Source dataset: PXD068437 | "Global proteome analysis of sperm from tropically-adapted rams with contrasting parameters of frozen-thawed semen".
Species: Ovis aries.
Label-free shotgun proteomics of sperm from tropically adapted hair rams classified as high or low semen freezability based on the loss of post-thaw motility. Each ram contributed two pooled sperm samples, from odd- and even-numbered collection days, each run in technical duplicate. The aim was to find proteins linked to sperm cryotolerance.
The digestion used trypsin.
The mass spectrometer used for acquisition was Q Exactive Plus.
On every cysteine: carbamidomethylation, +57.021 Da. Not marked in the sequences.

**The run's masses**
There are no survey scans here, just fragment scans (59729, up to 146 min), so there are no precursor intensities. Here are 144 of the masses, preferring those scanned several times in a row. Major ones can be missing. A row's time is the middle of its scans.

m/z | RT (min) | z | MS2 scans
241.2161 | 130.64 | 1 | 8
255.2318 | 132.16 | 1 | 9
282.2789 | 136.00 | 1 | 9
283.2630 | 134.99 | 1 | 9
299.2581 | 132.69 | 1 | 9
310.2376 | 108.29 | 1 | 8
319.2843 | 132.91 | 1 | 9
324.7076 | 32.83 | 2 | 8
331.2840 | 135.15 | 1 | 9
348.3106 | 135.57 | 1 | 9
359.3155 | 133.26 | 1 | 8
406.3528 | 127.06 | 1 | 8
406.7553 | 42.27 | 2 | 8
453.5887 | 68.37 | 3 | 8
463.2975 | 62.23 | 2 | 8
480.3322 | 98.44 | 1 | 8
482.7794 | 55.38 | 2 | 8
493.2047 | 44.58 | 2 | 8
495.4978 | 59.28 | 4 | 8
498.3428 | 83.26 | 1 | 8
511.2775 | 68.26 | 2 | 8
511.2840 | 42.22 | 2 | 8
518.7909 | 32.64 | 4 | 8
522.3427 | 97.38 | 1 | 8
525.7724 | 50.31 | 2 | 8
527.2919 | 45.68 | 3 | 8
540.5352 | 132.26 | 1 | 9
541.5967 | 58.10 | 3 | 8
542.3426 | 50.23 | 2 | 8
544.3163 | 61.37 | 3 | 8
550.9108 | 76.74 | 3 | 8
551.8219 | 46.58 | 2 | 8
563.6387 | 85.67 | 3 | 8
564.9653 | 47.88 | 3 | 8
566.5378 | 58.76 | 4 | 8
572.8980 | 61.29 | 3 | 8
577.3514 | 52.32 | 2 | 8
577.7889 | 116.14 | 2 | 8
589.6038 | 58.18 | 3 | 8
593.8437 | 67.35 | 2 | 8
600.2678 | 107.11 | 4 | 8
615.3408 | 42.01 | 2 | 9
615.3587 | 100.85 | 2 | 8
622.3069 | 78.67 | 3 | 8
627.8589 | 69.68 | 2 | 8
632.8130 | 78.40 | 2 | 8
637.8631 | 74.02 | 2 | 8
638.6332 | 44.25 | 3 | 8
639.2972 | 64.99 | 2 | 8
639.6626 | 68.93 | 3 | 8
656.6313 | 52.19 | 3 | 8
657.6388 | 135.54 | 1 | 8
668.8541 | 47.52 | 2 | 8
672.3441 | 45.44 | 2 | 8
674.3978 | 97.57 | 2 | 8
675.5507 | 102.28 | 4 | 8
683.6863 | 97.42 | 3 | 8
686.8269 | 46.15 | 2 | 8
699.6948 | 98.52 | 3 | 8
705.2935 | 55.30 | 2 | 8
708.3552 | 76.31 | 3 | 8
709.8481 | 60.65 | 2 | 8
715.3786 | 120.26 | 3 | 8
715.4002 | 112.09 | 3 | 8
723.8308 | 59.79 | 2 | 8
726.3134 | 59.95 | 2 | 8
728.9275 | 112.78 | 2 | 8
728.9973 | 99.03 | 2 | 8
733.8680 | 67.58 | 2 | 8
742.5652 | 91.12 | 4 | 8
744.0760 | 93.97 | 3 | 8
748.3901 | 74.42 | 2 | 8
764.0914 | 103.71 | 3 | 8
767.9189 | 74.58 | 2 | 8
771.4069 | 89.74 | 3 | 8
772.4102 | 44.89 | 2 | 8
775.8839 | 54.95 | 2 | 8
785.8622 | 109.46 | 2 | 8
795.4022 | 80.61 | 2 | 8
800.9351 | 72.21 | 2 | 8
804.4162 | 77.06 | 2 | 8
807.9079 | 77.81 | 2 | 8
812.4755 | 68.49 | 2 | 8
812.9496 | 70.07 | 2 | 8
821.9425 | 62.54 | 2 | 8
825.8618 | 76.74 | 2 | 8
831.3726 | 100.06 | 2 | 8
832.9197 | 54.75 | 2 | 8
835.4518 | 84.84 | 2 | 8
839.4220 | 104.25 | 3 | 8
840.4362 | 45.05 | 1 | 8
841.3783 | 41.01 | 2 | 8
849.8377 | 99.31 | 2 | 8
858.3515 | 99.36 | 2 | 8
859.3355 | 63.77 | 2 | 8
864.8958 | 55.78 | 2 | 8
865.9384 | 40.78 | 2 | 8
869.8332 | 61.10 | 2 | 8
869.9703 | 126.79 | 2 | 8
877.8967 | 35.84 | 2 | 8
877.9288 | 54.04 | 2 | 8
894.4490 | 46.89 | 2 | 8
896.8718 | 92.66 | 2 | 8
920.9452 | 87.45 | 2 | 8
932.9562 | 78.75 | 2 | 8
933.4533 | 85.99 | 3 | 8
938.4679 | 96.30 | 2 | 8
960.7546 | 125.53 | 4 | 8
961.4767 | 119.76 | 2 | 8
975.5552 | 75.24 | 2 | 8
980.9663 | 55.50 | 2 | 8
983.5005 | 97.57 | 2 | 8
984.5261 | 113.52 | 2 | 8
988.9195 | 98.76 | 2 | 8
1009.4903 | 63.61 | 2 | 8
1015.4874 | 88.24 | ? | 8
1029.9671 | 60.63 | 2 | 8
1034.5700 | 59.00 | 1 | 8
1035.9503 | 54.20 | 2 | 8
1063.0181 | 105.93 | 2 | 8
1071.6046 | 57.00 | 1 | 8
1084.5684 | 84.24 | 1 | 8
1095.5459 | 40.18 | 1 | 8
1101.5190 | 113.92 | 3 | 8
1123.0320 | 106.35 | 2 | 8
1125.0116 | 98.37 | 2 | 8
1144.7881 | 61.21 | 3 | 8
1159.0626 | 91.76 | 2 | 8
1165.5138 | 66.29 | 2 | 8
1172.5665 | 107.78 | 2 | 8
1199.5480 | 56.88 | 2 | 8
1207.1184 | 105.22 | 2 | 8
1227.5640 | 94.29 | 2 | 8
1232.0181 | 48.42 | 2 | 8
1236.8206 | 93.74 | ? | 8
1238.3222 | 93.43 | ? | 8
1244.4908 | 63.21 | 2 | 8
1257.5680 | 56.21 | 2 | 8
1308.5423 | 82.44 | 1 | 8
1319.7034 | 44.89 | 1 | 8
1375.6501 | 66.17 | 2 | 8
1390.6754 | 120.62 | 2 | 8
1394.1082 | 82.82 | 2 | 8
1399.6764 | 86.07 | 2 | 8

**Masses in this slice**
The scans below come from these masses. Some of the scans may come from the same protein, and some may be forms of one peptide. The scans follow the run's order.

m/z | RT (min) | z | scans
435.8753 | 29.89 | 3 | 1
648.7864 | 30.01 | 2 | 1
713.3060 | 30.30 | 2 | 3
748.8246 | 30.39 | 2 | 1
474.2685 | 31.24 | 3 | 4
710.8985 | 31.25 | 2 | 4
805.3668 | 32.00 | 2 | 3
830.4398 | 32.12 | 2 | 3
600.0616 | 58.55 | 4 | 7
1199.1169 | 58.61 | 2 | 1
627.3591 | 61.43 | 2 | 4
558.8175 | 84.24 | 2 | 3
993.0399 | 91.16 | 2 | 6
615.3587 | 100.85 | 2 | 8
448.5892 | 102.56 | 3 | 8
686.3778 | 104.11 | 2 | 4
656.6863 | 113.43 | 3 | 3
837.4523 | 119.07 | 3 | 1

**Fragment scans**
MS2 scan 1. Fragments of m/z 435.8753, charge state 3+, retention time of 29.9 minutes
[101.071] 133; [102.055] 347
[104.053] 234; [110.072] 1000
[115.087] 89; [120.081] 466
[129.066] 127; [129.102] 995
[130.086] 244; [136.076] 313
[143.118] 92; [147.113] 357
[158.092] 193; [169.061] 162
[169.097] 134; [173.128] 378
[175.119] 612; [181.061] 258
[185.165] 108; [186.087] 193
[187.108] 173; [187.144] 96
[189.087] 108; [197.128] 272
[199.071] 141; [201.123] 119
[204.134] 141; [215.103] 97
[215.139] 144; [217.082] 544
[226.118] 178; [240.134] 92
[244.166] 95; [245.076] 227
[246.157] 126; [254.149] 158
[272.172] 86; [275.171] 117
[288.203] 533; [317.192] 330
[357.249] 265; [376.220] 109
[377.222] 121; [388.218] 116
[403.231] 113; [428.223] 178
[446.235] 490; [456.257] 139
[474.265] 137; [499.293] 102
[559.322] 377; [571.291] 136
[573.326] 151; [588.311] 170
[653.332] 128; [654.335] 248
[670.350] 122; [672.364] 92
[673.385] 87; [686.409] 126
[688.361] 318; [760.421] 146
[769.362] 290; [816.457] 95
Shortlist:
#1 DEMNKEIEAAR	0.99
Peak assignments: 102.055: E immonium; 104.053: M immonium; 158.092: y1-NH3; 175.119: y1; 217.082: a2; 245.076: b2; 246.157: y2; 317.192: y3; 428.223: y4-H2O; 446.235: y4; 559.322: y5; 670.350: y6-H2O; 688.361: y6; 816.457: y7

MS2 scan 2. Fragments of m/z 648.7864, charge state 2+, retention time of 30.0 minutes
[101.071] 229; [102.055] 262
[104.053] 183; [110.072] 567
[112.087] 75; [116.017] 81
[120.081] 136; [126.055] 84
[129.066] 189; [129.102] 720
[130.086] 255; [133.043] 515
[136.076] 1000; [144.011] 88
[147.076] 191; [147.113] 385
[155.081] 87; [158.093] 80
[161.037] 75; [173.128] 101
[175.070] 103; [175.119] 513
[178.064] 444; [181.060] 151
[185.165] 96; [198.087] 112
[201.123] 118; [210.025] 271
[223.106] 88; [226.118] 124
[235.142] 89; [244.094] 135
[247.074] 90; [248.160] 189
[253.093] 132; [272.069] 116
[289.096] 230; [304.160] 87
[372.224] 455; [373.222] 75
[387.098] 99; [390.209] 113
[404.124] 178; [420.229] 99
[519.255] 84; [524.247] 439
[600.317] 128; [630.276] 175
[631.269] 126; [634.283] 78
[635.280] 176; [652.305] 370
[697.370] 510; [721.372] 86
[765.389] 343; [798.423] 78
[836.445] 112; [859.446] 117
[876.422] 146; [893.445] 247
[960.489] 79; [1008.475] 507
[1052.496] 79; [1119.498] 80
Shortlist:
#1 CQDQLQGYER	0.99
Peak assignments: 101.071: Q immonium; 102.055: E immonium; 112.087: R-NH3 immonium; 133.043: a1; 136.076: Y immonium; 158.093: y1-NH3; 175.119: y1; 272.069: b2-NH3; 289.096: b2; 304.160: y2; 387.098: b3-NH3; 404.124: b3; 524.247: y4; 635.280: y5-NH3; 652.305: y5; 765.389: y6; 876.422: y7-NH3; 893.445: y7; 1008.475: y8; 1119.498: y9-NH3

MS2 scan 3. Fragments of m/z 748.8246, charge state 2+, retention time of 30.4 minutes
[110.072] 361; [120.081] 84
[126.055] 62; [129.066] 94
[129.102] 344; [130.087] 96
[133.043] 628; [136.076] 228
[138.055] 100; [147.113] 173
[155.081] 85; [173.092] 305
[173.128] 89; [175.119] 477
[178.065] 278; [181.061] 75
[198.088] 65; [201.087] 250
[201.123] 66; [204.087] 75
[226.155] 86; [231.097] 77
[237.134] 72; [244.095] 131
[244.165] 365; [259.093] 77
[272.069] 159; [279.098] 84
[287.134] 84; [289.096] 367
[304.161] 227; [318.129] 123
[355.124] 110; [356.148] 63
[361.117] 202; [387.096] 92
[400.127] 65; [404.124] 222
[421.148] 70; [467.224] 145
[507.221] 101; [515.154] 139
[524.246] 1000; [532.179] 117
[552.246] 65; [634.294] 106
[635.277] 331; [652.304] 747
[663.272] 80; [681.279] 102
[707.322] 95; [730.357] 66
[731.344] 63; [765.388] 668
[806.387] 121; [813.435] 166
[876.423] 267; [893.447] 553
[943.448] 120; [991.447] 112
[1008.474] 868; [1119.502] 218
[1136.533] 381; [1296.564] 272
Against scan 2, the neutral mass is about 200.08 Da heavier. Recurring here: that scan's y1, y2, y4, y5, y6, y7 and y8.
Shortlist:
#1 AECQDQLQGYER	0.99
Peak assignments: 133.043: C(cam) immonium; 136.076: Y immonium; 173.092: a2; 175.119: y1; 201.087: b2; 244.095: QD internal; 287.134: y2-NH3; 289.096: CQ internal; 304.161: y2; 361.117: b3; 404.124: CQD internal; 467.224: y3; 507.221: y4-NH3; 524.246: y4; 532.179: CQDQ internal; 634.294: y5-H2O; 635.277: y5-NH3; 652.304: y5; 765.388: y6; 876.423: y7-NH3; 893.447: y7; 991.447: y8-NH3; 1008.474: y8; 1119.502: y9-NH3; 1136.533: y9; 1296.564: y10

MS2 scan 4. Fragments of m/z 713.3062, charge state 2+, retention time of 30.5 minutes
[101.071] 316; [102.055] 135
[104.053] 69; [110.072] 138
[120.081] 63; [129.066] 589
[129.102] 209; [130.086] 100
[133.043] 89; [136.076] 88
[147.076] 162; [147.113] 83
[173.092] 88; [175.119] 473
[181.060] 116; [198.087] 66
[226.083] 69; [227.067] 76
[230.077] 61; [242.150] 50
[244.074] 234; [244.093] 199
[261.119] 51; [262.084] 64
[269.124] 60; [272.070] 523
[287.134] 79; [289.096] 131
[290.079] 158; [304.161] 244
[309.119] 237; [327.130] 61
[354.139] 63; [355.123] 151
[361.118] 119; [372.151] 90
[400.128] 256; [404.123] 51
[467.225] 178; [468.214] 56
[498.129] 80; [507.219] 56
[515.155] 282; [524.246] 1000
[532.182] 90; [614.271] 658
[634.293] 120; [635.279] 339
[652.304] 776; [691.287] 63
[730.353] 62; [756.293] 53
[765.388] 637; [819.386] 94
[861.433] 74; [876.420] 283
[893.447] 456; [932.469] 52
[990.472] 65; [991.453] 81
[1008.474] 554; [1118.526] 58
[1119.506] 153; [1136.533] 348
Relative to scan 3, this peptide measures about 71.04 Da lighter. Recurring here: scan 3's y2, y3, y4, y5, y6, y7, y8 and y9. Shifted by that mass: scan 3's b3 to 290.079 (b2 here).
Shortlist:
#1 ECQDQLQGYER	0.99
Peak assignments: 101.071: Q immonium; 102.055: a1; 133.043: C(cam) immonium; 136.076: Y immonium; 175.119: y1; 242.150: QL internal; 244.093: QD internal; 262.084: a2; 272.070: b2-H2O; 287.134: y2-NH3; 289.096: CQ internal; 290.079: b2; 304.161: y2; 372.151: QDQ internal; 400.128: b3-H2O; 404.123: CQD internal; 467.225: y3; 507.219: y4-NH3; 515.155: b4-H2O; 524.246: y4; 532.182: CQDQ internal; 634.293: y5-H2O; 635.279: y5-NH3; 652.304: y5; 756.293: b6-H2O; 765.388: y6; 876.420: y7-NH3; 893.447: y7; 990.472: y8-H2O; 991.453: y8-NH3; 1008.474: y8; 1118.526: y9-H2O; 1119.506: y9-NH3; 1136.533: y9

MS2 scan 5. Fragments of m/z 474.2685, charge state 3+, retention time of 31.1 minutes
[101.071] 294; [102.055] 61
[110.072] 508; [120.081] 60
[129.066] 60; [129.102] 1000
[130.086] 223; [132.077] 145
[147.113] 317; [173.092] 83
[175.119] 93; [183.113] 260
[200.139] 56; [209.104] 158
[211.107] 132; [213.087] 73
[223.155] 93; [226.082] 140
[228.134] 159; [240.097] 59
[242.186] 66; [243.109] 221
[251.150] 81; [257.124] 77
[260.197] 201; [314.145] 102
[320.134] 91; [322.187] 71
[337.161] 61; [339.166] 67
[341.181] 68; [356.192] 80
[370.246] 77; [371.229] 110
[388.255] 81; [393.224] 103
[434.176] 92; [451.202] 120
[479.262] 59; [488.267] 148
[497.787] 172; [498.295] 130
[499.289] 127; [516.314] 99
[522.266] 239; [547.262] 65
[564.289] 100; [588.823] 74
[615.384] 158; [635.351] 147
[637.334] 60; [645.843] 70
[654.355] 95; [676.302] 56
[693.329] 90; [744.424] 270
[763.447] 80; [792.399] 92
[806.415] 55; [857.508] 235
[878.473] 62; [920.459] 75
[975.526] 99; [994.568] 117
Shortlist:
#1 LNQAHIEVQQLK	0.99
Peak assignments: 101.071: Q immonium; 102.055: E immonium; 110.072: H immonium; 129.102: y1-H2O; 130.086: y1-NH3; 147.113: y1; 200.139: a2; 209.104: AH internal; 211.107: b2-NH3; 223.155: HI-CO internal; 228.134: b2; 242.186: y2-H2O; 243.109: NQ internal; 251.150: HI internal; 257.124: QQ internal; 260.197: y2; 314.145: NQA internal; 322.187: AHI internal; 337.161: QAH internal; 339.166: b3-NH3; 356.192: b3; 370.246: y3-H2O; 371.229: y3-NH3; 388.255: y3; 451.202: NQAH internal; 479.262: HIEV internal; 497.787: y8 2+; 499.289: y4-NH3; 516.314: y4; 547.262: b5-NH3; 564.289: b5; 588.823: y10-NH3 2+; 615.384: y5; 645.843: y11-NH3 2+; 654.355: y11 2+; 744.424: y6; 806.415: b7; 857.508: y7; 994.568: y8

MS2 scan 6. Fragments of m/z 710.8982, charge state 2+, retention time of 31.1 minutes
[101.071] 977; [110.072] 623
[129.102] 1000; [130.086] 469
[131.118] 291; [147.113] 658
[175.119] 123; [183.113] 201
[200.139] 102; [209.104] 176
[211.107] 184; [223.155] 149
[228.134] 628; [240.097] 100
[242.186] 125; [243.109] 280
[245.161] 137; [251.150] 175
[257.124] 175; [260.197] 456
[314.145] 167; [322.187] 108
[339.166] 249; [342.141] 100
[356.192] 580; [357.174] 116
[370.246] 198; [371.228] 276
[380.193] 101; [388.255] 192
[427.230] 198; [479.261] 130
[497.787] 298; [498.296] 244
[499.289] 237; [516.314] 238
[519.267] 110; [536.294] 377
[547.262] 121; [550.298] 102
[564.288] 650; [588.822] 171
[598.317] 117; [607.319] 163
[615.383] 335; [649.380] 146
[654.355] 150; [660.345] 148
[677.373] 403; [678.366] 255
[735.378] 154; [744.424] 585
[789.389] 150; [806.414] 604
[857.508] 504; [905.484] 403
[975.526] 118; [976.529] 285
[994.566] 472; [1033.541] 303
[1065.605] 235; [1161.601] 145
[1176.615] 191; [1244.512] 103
The same neutral mass as scan 5, at another charge and at about the same time. Shared peaks include that scan's y3, y4, y5, y6, y7, y8, y8 2+ and y11 2+.
Shortlist:
#1 LNQAHIEVQQLK	0.99
Peak assignments: 101.071: Q immonium; 110.072: H immonium; 129.102: y1-H2O; 130.086: y1-NH3; 147.113: y1; 200.139: a2; 209.104: AH internal; 211.107: b2-NH3; 223.155: HI-CO internal; 228.134: b2; 242.186: y2-H2O; 243.109: NQ internal; 251.150: HI internal; 257.124: QQ internal; 260.197: y2; 314.145: NQA internal; 322.187: AHI internal; 339.166: b3-NH3; 356.192: b3; 357.174: EVQ internal; 370.246: y3-H2O; 371.228: y3-NH3; 380.193: HIE internal; 388.255: y3; 427.230: b4; 479.261: HIEV internal; 497.787: y8 2+; 499.289: y4-NH3; 516.314: y4; 536.294: a5; 547.262: b5-NH3; 564.288: b5; 588.822: y10-NH3 2+; 615.383: y5; 649.380: a6; 654.355: y11 2+; 660.345: b6-NH3; 677.373: b6; 744.424: y6; 789.389: b7-NH3; 806.414: b7; 857.508: y7; 905.484: b8; 994.566: y8; 1033.541: b9; 1065.605: y9; 1161.601: b10

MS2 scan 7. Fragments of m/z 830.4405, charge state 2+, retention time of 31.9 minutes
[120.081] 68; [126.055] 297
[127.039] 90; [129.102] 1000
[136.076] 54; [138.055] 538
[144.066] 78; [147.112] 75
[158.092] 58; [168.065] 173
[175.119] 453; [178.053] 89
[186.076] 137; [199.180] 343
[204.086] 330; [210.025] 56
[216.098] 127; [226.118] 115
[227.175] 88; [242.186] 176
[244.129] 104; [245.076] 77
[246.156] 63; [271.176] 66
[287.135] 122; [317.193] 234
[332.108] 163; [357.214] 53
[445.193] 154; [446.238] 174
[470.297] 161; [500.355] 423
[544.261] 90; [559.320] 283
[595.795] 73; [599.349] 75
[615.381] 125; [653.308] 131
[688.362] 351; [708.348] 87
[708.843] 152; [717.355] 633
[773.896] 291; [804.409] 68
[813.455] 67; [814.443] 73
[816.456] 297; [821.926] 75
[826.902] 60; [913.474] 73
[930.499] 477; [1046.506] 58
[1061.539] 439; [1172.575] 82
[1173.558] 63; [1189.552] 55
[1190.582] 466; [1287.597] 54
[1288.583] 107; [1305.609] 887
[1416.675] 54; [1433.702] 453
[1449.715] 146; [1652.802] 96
Compared with scan 1, this peptide measures about 354.26 Da heavier. Recurring here: that scan's y1, y2, y3, y4, y5, y6 and y7.
Shortlist:
#1 ILKDEMNKEIEAAR	0.99
Peak assignments: 158.092: y1-NH3; 175.119: y1; 199.180: a2; 227.175: b2; 242.186: LK internal; 244.129: KD internal; 245.076: DE internal; 246.156: y2; 317.193: y3; 357.214: LKD internal; 446.238: y4; 470.297: b4; 559.320: y5; 595.795: y10 2+; 653.308: y11 2+; 688.362: y6; 708.348: y12-H2O 2+; 708.843: y12-NH3 2+; 717.355: y12 2+; 773.896: y13 2+; 816.456: y7; 821.926: prec-NH3 2+; 913.474: y8-NH3; 930.499: y8; 1061.539: y9; 1172.575: y10-H2O; 1173.558: y10-NH3; 1190.582: y10; 1287.597: y11-H2O; 1288.583: y11-NH3; 1305.609: y11; 1416.675: y12-NH3; 1433.702: y12

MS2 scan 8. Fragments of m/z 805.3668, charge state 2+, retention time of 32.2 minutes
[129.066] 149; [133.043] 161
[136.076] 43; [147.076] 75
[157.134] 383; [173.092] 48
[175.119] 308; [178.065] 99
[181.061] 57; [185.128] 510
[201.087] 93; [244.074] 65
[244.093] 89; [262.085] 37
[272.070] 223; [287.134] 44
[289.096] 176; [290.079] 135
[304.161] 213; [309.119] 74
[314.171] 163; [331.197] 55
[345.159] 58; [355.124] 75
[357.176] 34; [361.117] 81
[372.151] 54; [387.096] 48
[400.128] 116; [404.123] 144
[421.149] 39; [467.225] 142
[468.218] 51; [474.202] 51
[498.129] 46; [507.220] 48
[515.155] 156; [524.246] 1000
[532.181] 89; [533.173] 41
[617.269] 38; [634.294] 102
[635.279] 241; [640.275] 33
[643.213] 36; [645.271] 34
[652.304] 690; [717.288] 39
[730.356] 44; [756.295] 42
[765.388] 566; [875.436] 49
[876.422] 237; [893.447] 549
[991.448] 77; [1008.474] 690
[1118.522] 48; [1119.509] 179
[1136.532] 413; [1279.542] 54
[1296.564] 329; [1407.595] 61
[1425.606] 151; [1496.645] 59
Relative to scan 3, the neutral mass is about 113.08 Da heavier. Recurring here: scan 3's y3, y4, y5, y6, y7, y8, y9 and y10. Shifted by that mass: scan 3's b2 to 314.171 (b3 here), b3 to 474.202 (b4 here).
Shortlist:
#1 LAECQDQLQGYER	0.99
Peak assignments: 133.043: C(cam) immonium; 136.076: Y immonium; 157.134: a2; 173.092: AE-CO internal; 175.119: y1; 185.128: b2; 201.087: AE internal; 244.093: QD internal; 262.085: EC-CO internal; 272.070: EC-H2O internal; 287.134: y2-NH3; 289.096: CQ internal; 290.079: EC internal; 304.161: y2; 314.171: b3; 357.176: DQL internal; 361.117: AEC internal; 372.151: QDQ internal; 404.123: CQD internal; 467.225: y3; 474.202: b4; 507.220: y4-NH3; 524.246: y4; 532.181: CQDQ internal; 634.294: y5-H2O; 635.279: y5-NH3; 640.275: y10-NH3 2+; 652.304: y5; 717.288: b6; 765.388: y6; 875.436: y7-H2O; 876.422: y7-NH3; 893.447: y7; 991.448: y8-NH3; 1008.474: y8; 1118.522: y9-H2O; 1119.509: y9-NH3; 1136.532: y9; 1279.542: y10-NH3; 1296.564: y10; 1407.595: y11-H2O; 1425.606: y11; 1496.645: y12

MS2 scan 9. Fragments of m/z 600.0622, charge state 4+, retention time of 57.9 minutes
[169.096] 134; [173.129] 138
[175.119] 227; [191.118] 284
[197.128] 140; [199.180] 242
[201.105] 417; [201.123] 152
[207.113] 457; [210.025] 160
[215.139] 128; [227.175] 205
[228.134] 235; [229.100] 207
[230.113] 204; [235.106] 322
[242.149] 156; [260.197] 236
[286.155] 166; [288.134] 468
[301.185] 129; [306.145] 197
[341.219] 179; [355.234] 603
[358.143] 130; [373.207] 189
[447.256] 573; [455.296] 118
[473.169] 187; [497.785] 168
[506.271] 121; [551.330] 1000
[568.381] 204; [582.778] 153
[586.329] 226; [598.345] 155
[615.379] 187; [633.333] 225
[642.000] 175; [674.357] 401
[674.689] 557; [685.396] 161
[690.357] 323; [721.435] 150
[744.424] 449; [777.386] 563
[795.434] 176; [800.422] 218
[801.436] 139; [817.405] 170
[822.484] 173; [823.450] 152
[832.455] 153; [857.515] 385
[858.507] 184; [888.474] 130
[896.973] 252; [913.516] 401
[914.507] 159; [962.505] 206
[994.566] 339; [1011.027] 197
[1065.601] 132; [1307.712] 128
Compared with scan 5, the neutral mass is about 976.44 Da heavier. Recurring here: scan 5's y2, y5, y6, y7, y8 and y8 2+.
Shortlist:
#1 ASFAPMEDKLNQAHIEVQQLK	0.99
Peak assignments: 260.197: y2; 288.134: b3-H2O; 306.145: b3; 358.143: PME internal; 473.169: PMED internal; 497.785: y8 2+; 598.345: y5-NH3; 615.379: y5; 642.000: y16 3+; 674.357: y17 3+; 674.689: y17 3+ isotope; 744.424: y6; 823.450: y14-H2O 2+; 832.455: y14 2+; 857.515: y7; 888.474: y15-NH3 2+; 896.973: y15 2+; 962.505: y16 2+; 994.566: y8; 1011.027: y17 2+; 1065.601: y9; 1307.712: y11

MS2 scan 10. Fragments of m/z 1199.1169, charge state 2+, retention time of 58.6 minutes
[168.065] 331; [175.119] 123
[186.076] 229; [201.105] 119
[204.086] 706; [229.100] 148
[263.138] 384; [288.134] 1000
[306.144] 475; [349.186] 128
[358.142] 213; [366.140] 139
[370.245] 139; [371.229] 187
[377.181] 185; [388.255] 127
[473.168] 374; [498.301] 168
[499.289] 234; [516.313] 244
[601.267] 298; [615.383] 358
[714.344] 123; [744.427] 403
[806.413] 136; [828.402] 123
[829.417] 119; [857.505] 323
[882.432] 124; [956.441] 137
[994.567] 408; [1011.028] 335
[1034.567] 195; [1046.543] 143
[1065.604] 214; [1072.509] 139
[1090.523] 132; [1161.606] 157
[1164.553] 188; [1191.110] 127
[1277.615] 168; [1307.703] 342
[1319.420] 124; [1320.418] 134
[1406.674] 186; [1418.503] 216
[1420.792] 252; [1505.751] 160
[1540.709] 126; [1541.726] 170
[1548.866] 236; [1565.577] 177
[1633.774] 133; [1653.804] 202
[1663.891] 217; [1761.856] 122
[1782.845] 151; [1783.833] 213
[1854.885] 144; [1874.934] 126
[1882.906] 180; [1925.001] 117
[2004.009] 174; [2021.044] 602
Same neutral mass as scan 9, at another charge. The peaks in common include that scan's b3, y5, y6, y7, y8, y9, y11 and y17 2+.
Shortlist:
#1 ASFAPMEDKLNQAHIEVQQLK	0.99
Peak assignments: 201.105: PM-CO internal; 229.100: PM internal; 288.134: b3-H2O; 306.144: b3; 349.186: a4; 358.142: PME internal; 370.245: y3-H2O; 371.229: y3-NH3; 377.181: b4; 388.255: y3; 473.168: PMED internal; 498.301: y4-H2O; 499.289: y4-NH3; 516.313: y4; 601.267: PMEDK internal; 615.383: y5; 714.344: PMEDKL internal; 744.427: y6; 857.505: y7; 994.567: y8; 1011.028: y17 2+; 1046.543: y18 2+; 1065.604: y9; 1072.509: b10-H2O; 1090.523: b10; 1307.703: y11; 1420.792: y12; 1540.709: b14; 1653.804: b15; 1782.845: b16; 1783.833: b16 isotope; 2004.009: y17-NH3; 2021.044: y17

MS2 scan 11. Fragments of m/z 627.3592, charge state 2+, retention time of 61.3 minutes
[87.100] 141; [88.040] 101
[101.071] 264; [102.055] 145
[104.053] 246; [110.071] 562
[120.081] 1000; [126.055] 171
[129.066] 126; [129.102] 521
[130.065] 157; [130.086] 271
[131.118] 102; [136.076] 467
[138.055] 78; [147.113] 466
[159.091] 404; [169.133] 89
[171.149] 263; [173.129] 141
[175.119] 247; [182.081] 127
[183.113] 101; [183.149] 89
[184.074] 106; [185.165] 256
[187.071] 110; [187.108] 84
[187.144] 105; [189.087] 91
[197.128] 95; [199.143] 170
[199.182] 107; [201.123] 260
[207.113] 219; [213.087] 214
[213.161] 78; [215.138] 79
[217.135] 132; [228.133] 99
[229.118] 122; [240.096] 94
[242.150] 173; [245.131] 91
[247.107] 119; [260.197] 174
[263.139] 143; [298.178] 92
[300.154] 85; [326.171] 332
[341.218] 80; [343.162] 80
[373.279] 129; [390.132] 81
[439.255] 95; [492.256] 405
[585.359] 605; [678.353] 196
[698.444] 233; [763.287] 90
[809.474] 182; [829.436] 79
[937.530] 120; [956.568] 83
Shortlist:
#1 ADLQQLPDILK	0.99
Peak assignments: 88.040: D immonium; 101.071: Q immonium; 129.102: y1-H2O; 130.086: y1-NH3; 147.113: y1; 187.071: b2; 260.197: y2; 300.154: b3; 373.279: y3; 585.359: y5; 698.444: y6; 809.474: y7-NH3; 937.530: y8-NH3

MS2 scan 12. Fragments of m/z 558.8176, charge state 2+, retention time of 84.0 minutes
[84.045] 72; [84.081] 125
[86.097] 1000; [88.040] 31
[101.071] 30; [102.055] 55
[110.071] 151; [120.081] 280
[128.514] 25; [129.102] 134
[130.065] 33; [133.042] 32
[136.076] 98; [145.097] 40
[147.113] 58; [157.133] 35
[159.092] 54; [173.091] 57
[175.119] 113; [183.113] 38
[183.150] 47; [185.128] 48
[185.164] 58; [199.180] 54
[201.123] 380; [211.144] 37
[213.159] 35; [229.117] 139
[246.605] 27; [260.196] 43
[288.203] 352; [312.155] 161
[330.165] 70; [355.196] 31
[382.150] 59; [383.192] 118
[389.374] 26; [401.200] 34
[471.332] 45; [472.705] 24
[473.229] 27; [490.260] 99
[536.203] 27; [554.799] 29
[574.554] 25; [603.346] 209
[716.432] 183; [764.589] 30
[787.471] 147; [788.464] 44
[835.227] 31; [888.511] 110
Shortlist:
#1 DLTAIISDLR	0.99
Peak assignments: 86.097: L/I immonium; 88.040: a1; 145.097: TA-CO internal; 157.133: AI-CO internal; 173.091: TA internal; 175.119: y1; 185.128: AI internal; 201.123: a2; 229.117: b2; 288.203: y2; 312.155: b3-H2O; 330.165: b3; 383.192: b4-H2O; 401.200: b4; 473.229: y4-NH3; 490.260: y4; 603.346: y5; 716.432: y6; 787.471: y7; 888.511: y8

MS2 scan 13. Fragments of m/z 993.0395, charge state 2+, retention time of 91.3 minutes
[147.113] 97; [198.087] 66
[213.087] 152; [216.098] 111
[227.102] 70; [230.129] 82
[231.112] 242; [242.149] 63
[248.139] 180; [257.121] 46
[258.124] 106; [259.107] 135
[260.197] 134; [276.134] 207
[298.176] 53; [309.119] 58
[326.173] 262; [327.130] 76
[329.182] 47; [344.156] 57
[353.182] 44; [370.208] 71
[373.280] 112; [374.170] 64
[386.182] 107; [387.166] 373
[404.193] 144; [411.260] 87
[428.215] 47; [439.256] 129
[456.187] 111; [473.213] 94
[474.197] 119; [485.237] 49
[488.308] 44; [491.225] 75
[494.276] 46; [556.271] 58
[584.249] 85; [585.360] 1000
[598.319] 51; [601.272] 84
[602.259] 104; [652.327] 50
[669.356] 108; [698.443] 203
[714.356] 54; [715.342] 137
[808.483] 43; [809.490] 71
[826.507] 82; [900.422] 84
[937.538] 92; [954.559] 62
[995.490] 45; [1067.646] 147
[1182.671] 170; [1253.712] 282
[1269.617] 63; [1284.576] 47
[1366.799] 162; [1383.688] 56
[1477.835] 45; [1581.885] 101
Relative to scan 11, the neutral mass is about 731.36 Da heavier. Shared peaks include that scan's y1, y2, y3, y5 and y6.
Shortlist:
#1 QFQSQLADLQQLPDILK	0.99
Peak assignments: 147.113: y1; 198.087: QS-H2O internal; 213.087: PD internal; 216.098: QS internal; 242.149: QL internal; 248.139: a2; 258.124: b2-H2O; 259.107: b2-NH3; 260.197: y2; 276.134: b2; 326.173: LPD internal; 329.182: SQL internal; 344.156: QSQ internal; 370.208: LQQ internal; 373.280: y3; 386.182: b3-H2O; 387.166: b3-NH3; 404.193: b3; 428.215: QLAD internal; 439.256: LPDI internal; 473.213: b4-H2O; 474.197: b4-NH3; 485.237: DLQQ internal; 488.308: y4; 491.225: b4; 585.360: y5; 601.272: b5-H2O; 602.259: b5-NH3; 698.443: y6; 714.356: b6-H2O; 715.342: b6-NH3; 826.507: y7; 900.422: b8-H2O; 937.538: y8-NH3; 954.559: y8; 1067.646: y9; 1182.671: y10; 1253.712: y11; 1269.617: b11-H2O; 1366.799: y12; 1383.688: b12-NH3; 1477.835: y13-NH3; 1581.885: y14

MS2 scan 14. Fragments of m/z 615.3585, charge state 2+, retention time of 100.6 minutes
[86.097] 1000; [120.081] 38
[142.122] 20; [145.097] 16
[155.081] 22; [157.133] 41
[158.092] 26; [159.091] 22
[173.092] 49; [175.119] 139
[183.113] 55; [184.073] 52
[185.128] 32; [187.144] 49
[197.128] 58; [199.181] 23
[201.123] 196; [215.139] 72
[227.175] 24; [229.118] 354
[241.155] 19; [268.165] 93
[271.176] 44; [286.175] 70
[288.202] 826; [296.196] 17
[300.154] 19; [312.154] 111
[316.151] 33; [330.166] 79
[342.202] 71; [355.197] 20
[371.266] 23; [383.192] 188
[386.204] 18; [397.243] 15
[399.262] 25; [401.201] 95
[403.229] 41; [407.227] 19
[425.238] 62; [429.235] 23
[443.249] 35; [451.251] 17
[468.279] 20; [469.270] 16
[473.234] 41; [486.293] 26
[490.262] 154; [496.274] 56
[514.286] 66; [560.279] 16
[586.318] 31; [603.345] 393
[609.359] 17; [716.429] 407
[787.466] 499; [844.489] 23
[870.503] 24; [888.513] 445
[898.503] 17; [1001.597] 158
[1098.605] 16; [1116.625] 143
Compared with scan 12, the neutral mass is about 113.08 Da heavier. The peaks in common include scan 12's y1, y2, y4, y5, y6, y7 and y8. Shifted by that mass: scan 12's b2 to 342.202 (b3 here), b3 to 443.249 (b4 here), b4 to 514.286 (b5 here).
Shortlist:
#1 IDLTAIISDLR	0.99
Peak assignments: 86.097: L/I immonium; 145.097: TA-CO internal; 155.081: TA-H2O internal; 157.133: AI-CO internal; 158.092: y1-NH3; 173.092: TA internal; 175.119: y1; 185.128: AI internal; 187.144: LT-CO internal; 197.128: LT-H2O internal; 199.181: II-CO internal; 201.123: a2; 215.139: LT internal; 227.175: II internal; 229.118: b2; 268.165: LTA-H2O internal; 271.176: y2-NH3; 286.175: LTA internal; 288.202: y2; 312.154: DLT-H2O internal; 316.151: ISD internal; 330.166: DLT internal; 342.202: b3; 386.204: y3-NH3; 399.262: LTAI internal; 401.201: DLTA internal; 403.229: y3; 425.238: b4-H2O; 429.235: IISD internal; 443.249: b4; 473.234: y4-NH3; 486.293: a5; 490.262: y4; 496.274: b5-H2O; 514.286: b5; 586.318: y5-NH3; 603.345: y5; 609.359: b6-H2O; 716.429: y6; 787.466: y7; 870.503: y8-H2O; 888.513: y8; 1001.597: y9; 1098.605: y10-H2O; 1116.625: y10

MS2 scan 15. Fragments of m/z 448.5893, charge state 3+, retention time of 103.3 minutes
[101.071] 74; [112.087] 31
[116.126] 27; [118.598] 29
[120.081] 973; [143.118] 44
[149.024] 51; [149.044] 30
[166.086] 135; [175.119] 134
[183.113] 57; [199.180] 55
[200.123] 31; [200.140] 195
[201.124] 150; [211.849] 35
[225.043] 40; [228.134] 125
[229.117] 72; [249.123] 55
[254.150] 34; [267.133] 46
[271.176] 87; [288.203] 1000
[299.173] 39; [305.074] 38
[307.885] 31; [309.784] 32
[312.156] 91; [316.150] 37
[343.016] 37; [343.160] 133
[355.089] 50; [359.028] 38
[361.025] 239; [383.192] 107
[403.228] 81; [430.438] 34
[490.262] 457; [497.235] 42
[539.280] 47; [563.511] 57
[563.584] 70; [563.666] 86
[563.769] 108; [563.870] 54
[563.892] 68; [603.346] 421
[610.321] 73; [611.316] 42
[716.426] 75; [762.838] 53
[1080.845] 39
Compared with scan 14, the neutral mass is about 114.04 Da heavier. The peaks in common include scan 14's y1, y2, y3, y4, y5 and y6. Shifted by that mass: that scan's b2 to 343.160 (b3 here).
Shortlist:
#1 NIDLTAIISDLR	0.99
Peak assignments: 112.087: R-NH3 immonium; 175.119: y1; 183.113: IS-H2O internal; 200.140: a2; 201.124: IS internal; 228.134: b2; 229.117: ID internal; 271.176: y2-NH3; 288.203: y2; 316.150: ISD internal; 343.160: b3; 403.228: y3; 490.262: y4; 539.280: b5-H2O; 603.346: y5; 610.321: b6-H2O; 716.426: y6

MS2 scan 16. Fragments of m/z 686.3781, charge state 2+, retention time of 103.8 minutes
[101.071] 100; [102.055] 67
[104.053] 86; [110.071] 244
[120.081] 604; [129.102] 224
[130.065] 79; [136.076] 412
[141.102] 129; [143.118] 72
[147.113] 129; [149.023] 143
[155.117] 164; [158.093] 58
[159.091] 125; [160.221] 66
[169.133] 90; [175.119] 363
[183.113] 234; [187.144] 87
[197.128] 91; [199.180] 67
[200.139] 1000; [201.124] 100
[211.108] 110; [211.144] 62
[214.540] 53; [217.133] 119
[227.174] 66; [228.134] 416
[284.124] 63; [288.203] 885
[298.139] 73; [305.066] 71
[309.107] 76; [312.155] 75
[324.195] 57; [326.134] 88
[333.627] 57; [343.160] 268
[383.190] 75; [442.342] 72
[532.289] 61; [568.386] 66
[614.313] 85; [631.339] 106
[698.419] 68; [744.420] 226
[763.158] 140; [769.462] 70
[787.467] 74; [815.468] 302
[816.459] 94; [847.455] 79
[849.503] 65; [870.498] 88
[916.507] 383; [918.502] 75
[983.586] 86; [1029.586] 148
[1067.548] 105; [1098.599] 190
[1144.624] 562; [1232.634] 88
Relative to scan 15, the neutral mass is about 28.00 Da heavier. Recurring here: that scan's b2, b3, y1 and y2. Moved by the same mass: scan 15's y5 to 631.339, y6 to 744.420.
Shortlist:
#1 NIDLTAIIS(+27.99)DLR	0.85
#2 another sequence or form	0.15
Peak assignments: 158.093: y1-NH3; 175.119: y1; 199.180: II-CO internal; 200.139: a2; 211.108: b2-NH3; 227.174: II internal; 228.134: b2; 288.203: y2; 326.134: b3-NH3; 343.160: b3; 614.313: y5-NH3; 631.339: y5; 744.420: y6; 815.468: y7; 916.507: y8; 1029.586: y9; 1144.624: y10

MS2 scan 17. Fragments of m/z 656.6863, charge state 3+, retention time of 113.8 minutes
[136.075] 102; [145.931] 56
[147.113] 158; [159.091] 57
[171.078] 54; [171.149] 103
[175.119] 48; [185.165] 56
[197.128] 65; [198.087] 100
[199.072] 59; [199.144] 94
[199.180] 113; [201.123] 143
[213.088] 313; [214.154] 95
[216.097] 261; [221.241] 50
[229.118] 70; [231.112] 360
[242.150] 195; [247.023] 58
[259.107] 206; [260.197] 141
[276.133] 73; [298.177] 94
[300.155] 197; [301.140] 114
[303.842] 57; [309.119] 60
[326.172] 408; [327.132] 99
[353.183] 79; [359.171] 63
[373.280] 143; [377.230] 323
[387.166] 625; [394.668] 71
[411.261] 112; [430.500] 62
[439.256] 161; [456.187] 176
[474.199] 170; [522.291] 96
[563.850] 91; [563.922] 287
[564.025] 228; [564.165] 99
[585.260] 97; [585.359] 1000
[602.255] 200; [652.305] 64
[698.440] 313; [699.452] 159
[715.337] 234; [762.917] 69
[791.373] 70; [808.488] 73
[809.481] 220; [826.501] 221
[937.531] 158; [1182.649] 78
Against scan 13, the neutral mass is about 17.03 Da lighter. Recurring here: that scan's y1, y2, y3, y5, y6 and y7. Moved by the same mass: scan 13's b2 to 259.107, b3 to 387.166, b4 to 474.199.
Shortlist:
#1 (-17.03)-QFQSQLADLQQLPDILK	0.99
Peak assignments: 147.113: y1; 198.087: QS-H2O internal; 201.123: DL-CO internal; 213.088: PD internal; 214.154: QL-CO internal; 216.097: QS internal; 229.118: DL internal; 231.112: a2; 242.150: QL internal; 259.107: b2; 260.197: y2; 276.133: FQ internal; 300.155: LAD internal; 326.172: LPD internal; 359.171: a3; 373.280: y3; 387.166: b3; 439.256: LPDI internal; 456.187: b4-H2O; 474.199: b4; 585.359: y5; 602.255: b5; 698.440: y6; 715.337: b6; 808.488: y7-H2O; 809.481: y7-NH3; 826.501: y7; 937.531: y8-NH3

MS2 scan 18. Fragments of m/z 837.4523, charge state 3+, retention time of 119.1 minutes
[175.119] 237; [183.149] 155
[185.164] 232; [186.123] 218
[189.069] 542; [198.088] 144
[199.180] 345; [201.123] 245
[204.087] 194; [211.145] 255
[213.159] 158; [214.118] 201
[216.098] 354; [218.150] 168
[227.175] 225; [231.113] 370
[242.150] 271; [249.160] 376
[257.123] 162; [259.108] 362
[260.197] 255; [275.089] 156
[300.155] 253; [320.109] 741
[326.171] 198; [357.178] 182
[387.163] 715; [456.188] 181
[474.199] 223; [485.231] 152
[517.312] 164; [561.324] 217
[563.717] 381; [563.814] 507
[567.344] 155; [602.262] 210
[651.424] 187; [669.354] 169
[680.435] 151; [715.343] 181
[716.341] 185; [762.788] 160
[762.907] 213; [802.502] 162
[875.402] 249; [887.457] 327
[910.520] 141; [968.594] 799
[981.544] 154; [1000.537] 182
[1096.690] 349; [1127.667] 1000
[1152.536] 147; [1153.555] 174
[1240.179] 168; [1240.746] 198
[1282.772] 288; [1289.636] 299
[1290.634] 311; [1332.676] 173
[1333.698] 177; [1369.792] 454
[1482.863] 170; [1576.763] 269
Compared with scan 17, the neutral mass is about 542.30 Da heavier. Recurring here: scan 17's b2, b3, b4, b5 and b6. Moved by the same mass: scan 17's y2 to 802.502 (y7 here), y5 to 1127.667 (y10 here), y6 to 1240.746 (y11 here).
Shortlist:
#1 (-17.03)-QFQSQLADLQQLPDILKITEAK	0.90
Peak assignments: 201.123: y2-NH3; 218.150: y2; 231.113: a2; 259.108: b2; 300.155: LAD internal; 326.171: LPD internal; 357.178: DLQ internal; 387.163: b3; 456.188: b4-H2O; 474.199: b4; 561.324: y5; 602.262: b5; 680.435: PDILKI internal; 715.343: b6; 802.502: y7; 1127.667: y10; 1240.746: y11

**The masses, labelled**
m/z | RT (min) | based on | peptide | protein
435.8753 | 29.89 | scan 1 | DEMNKEIEAAR | ODF2
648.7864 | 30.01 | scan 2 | CQDQLQGYER | ODF2
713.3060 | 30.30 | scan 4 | ECQDQLQGYER | ODF2
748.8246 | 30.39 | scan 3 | AECQDQLQGYER | ODF2
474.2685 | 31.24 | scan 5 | LNQAHIEVQQLK | ODF2
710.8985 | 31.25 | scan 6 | LNQAHIEVQQLK | ODF2
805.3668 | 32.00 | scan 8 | LAECQDQLQGYER | ODF2
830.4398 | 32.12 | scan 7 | ILKDEMNKEIEAAR | ODF2
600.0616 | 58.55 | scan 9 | ASFAPMEDKLNQAHIEVQQLK | ODF2
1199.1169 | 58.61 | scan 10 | ASFAPMEDKLNQAHIEVQQLK | ODF2
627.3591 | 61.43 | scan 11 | ADLQQLPDILK | ODF2
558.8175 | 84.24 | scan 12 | DLTAIISDLR | ODF2
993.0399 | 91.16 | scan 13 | QFQSQLADLQQLPDILK | ODF2
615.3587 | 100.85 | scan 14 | IDLTAIISDLR | ODF2
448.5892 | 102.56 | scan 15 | NIDLTAIISDLR | ODF2
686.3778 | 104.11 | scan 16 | NIDLTAIIS(+27.99)DLR | ODF2
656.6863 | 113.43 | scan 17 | (-17.03)-QFQSQLADLQQLPDILK | ODF2
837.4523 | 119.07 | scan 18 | (-17.03)-QFQSQLADLQQLPDILKITEAK | ODF2

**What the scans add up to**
- Scans 1, 2, 3, 4, 5, 6, 7, 8, 9, 10, 11, 12, 13, 14, 15, 16, 17 and 18: 14 peptides of Outer dense fiber of sperm tails 2 (ODF2, A0AC11E7G9). These scans cover residues 596-616, 656-669, 671-705 and 707-718 of its 912 residues.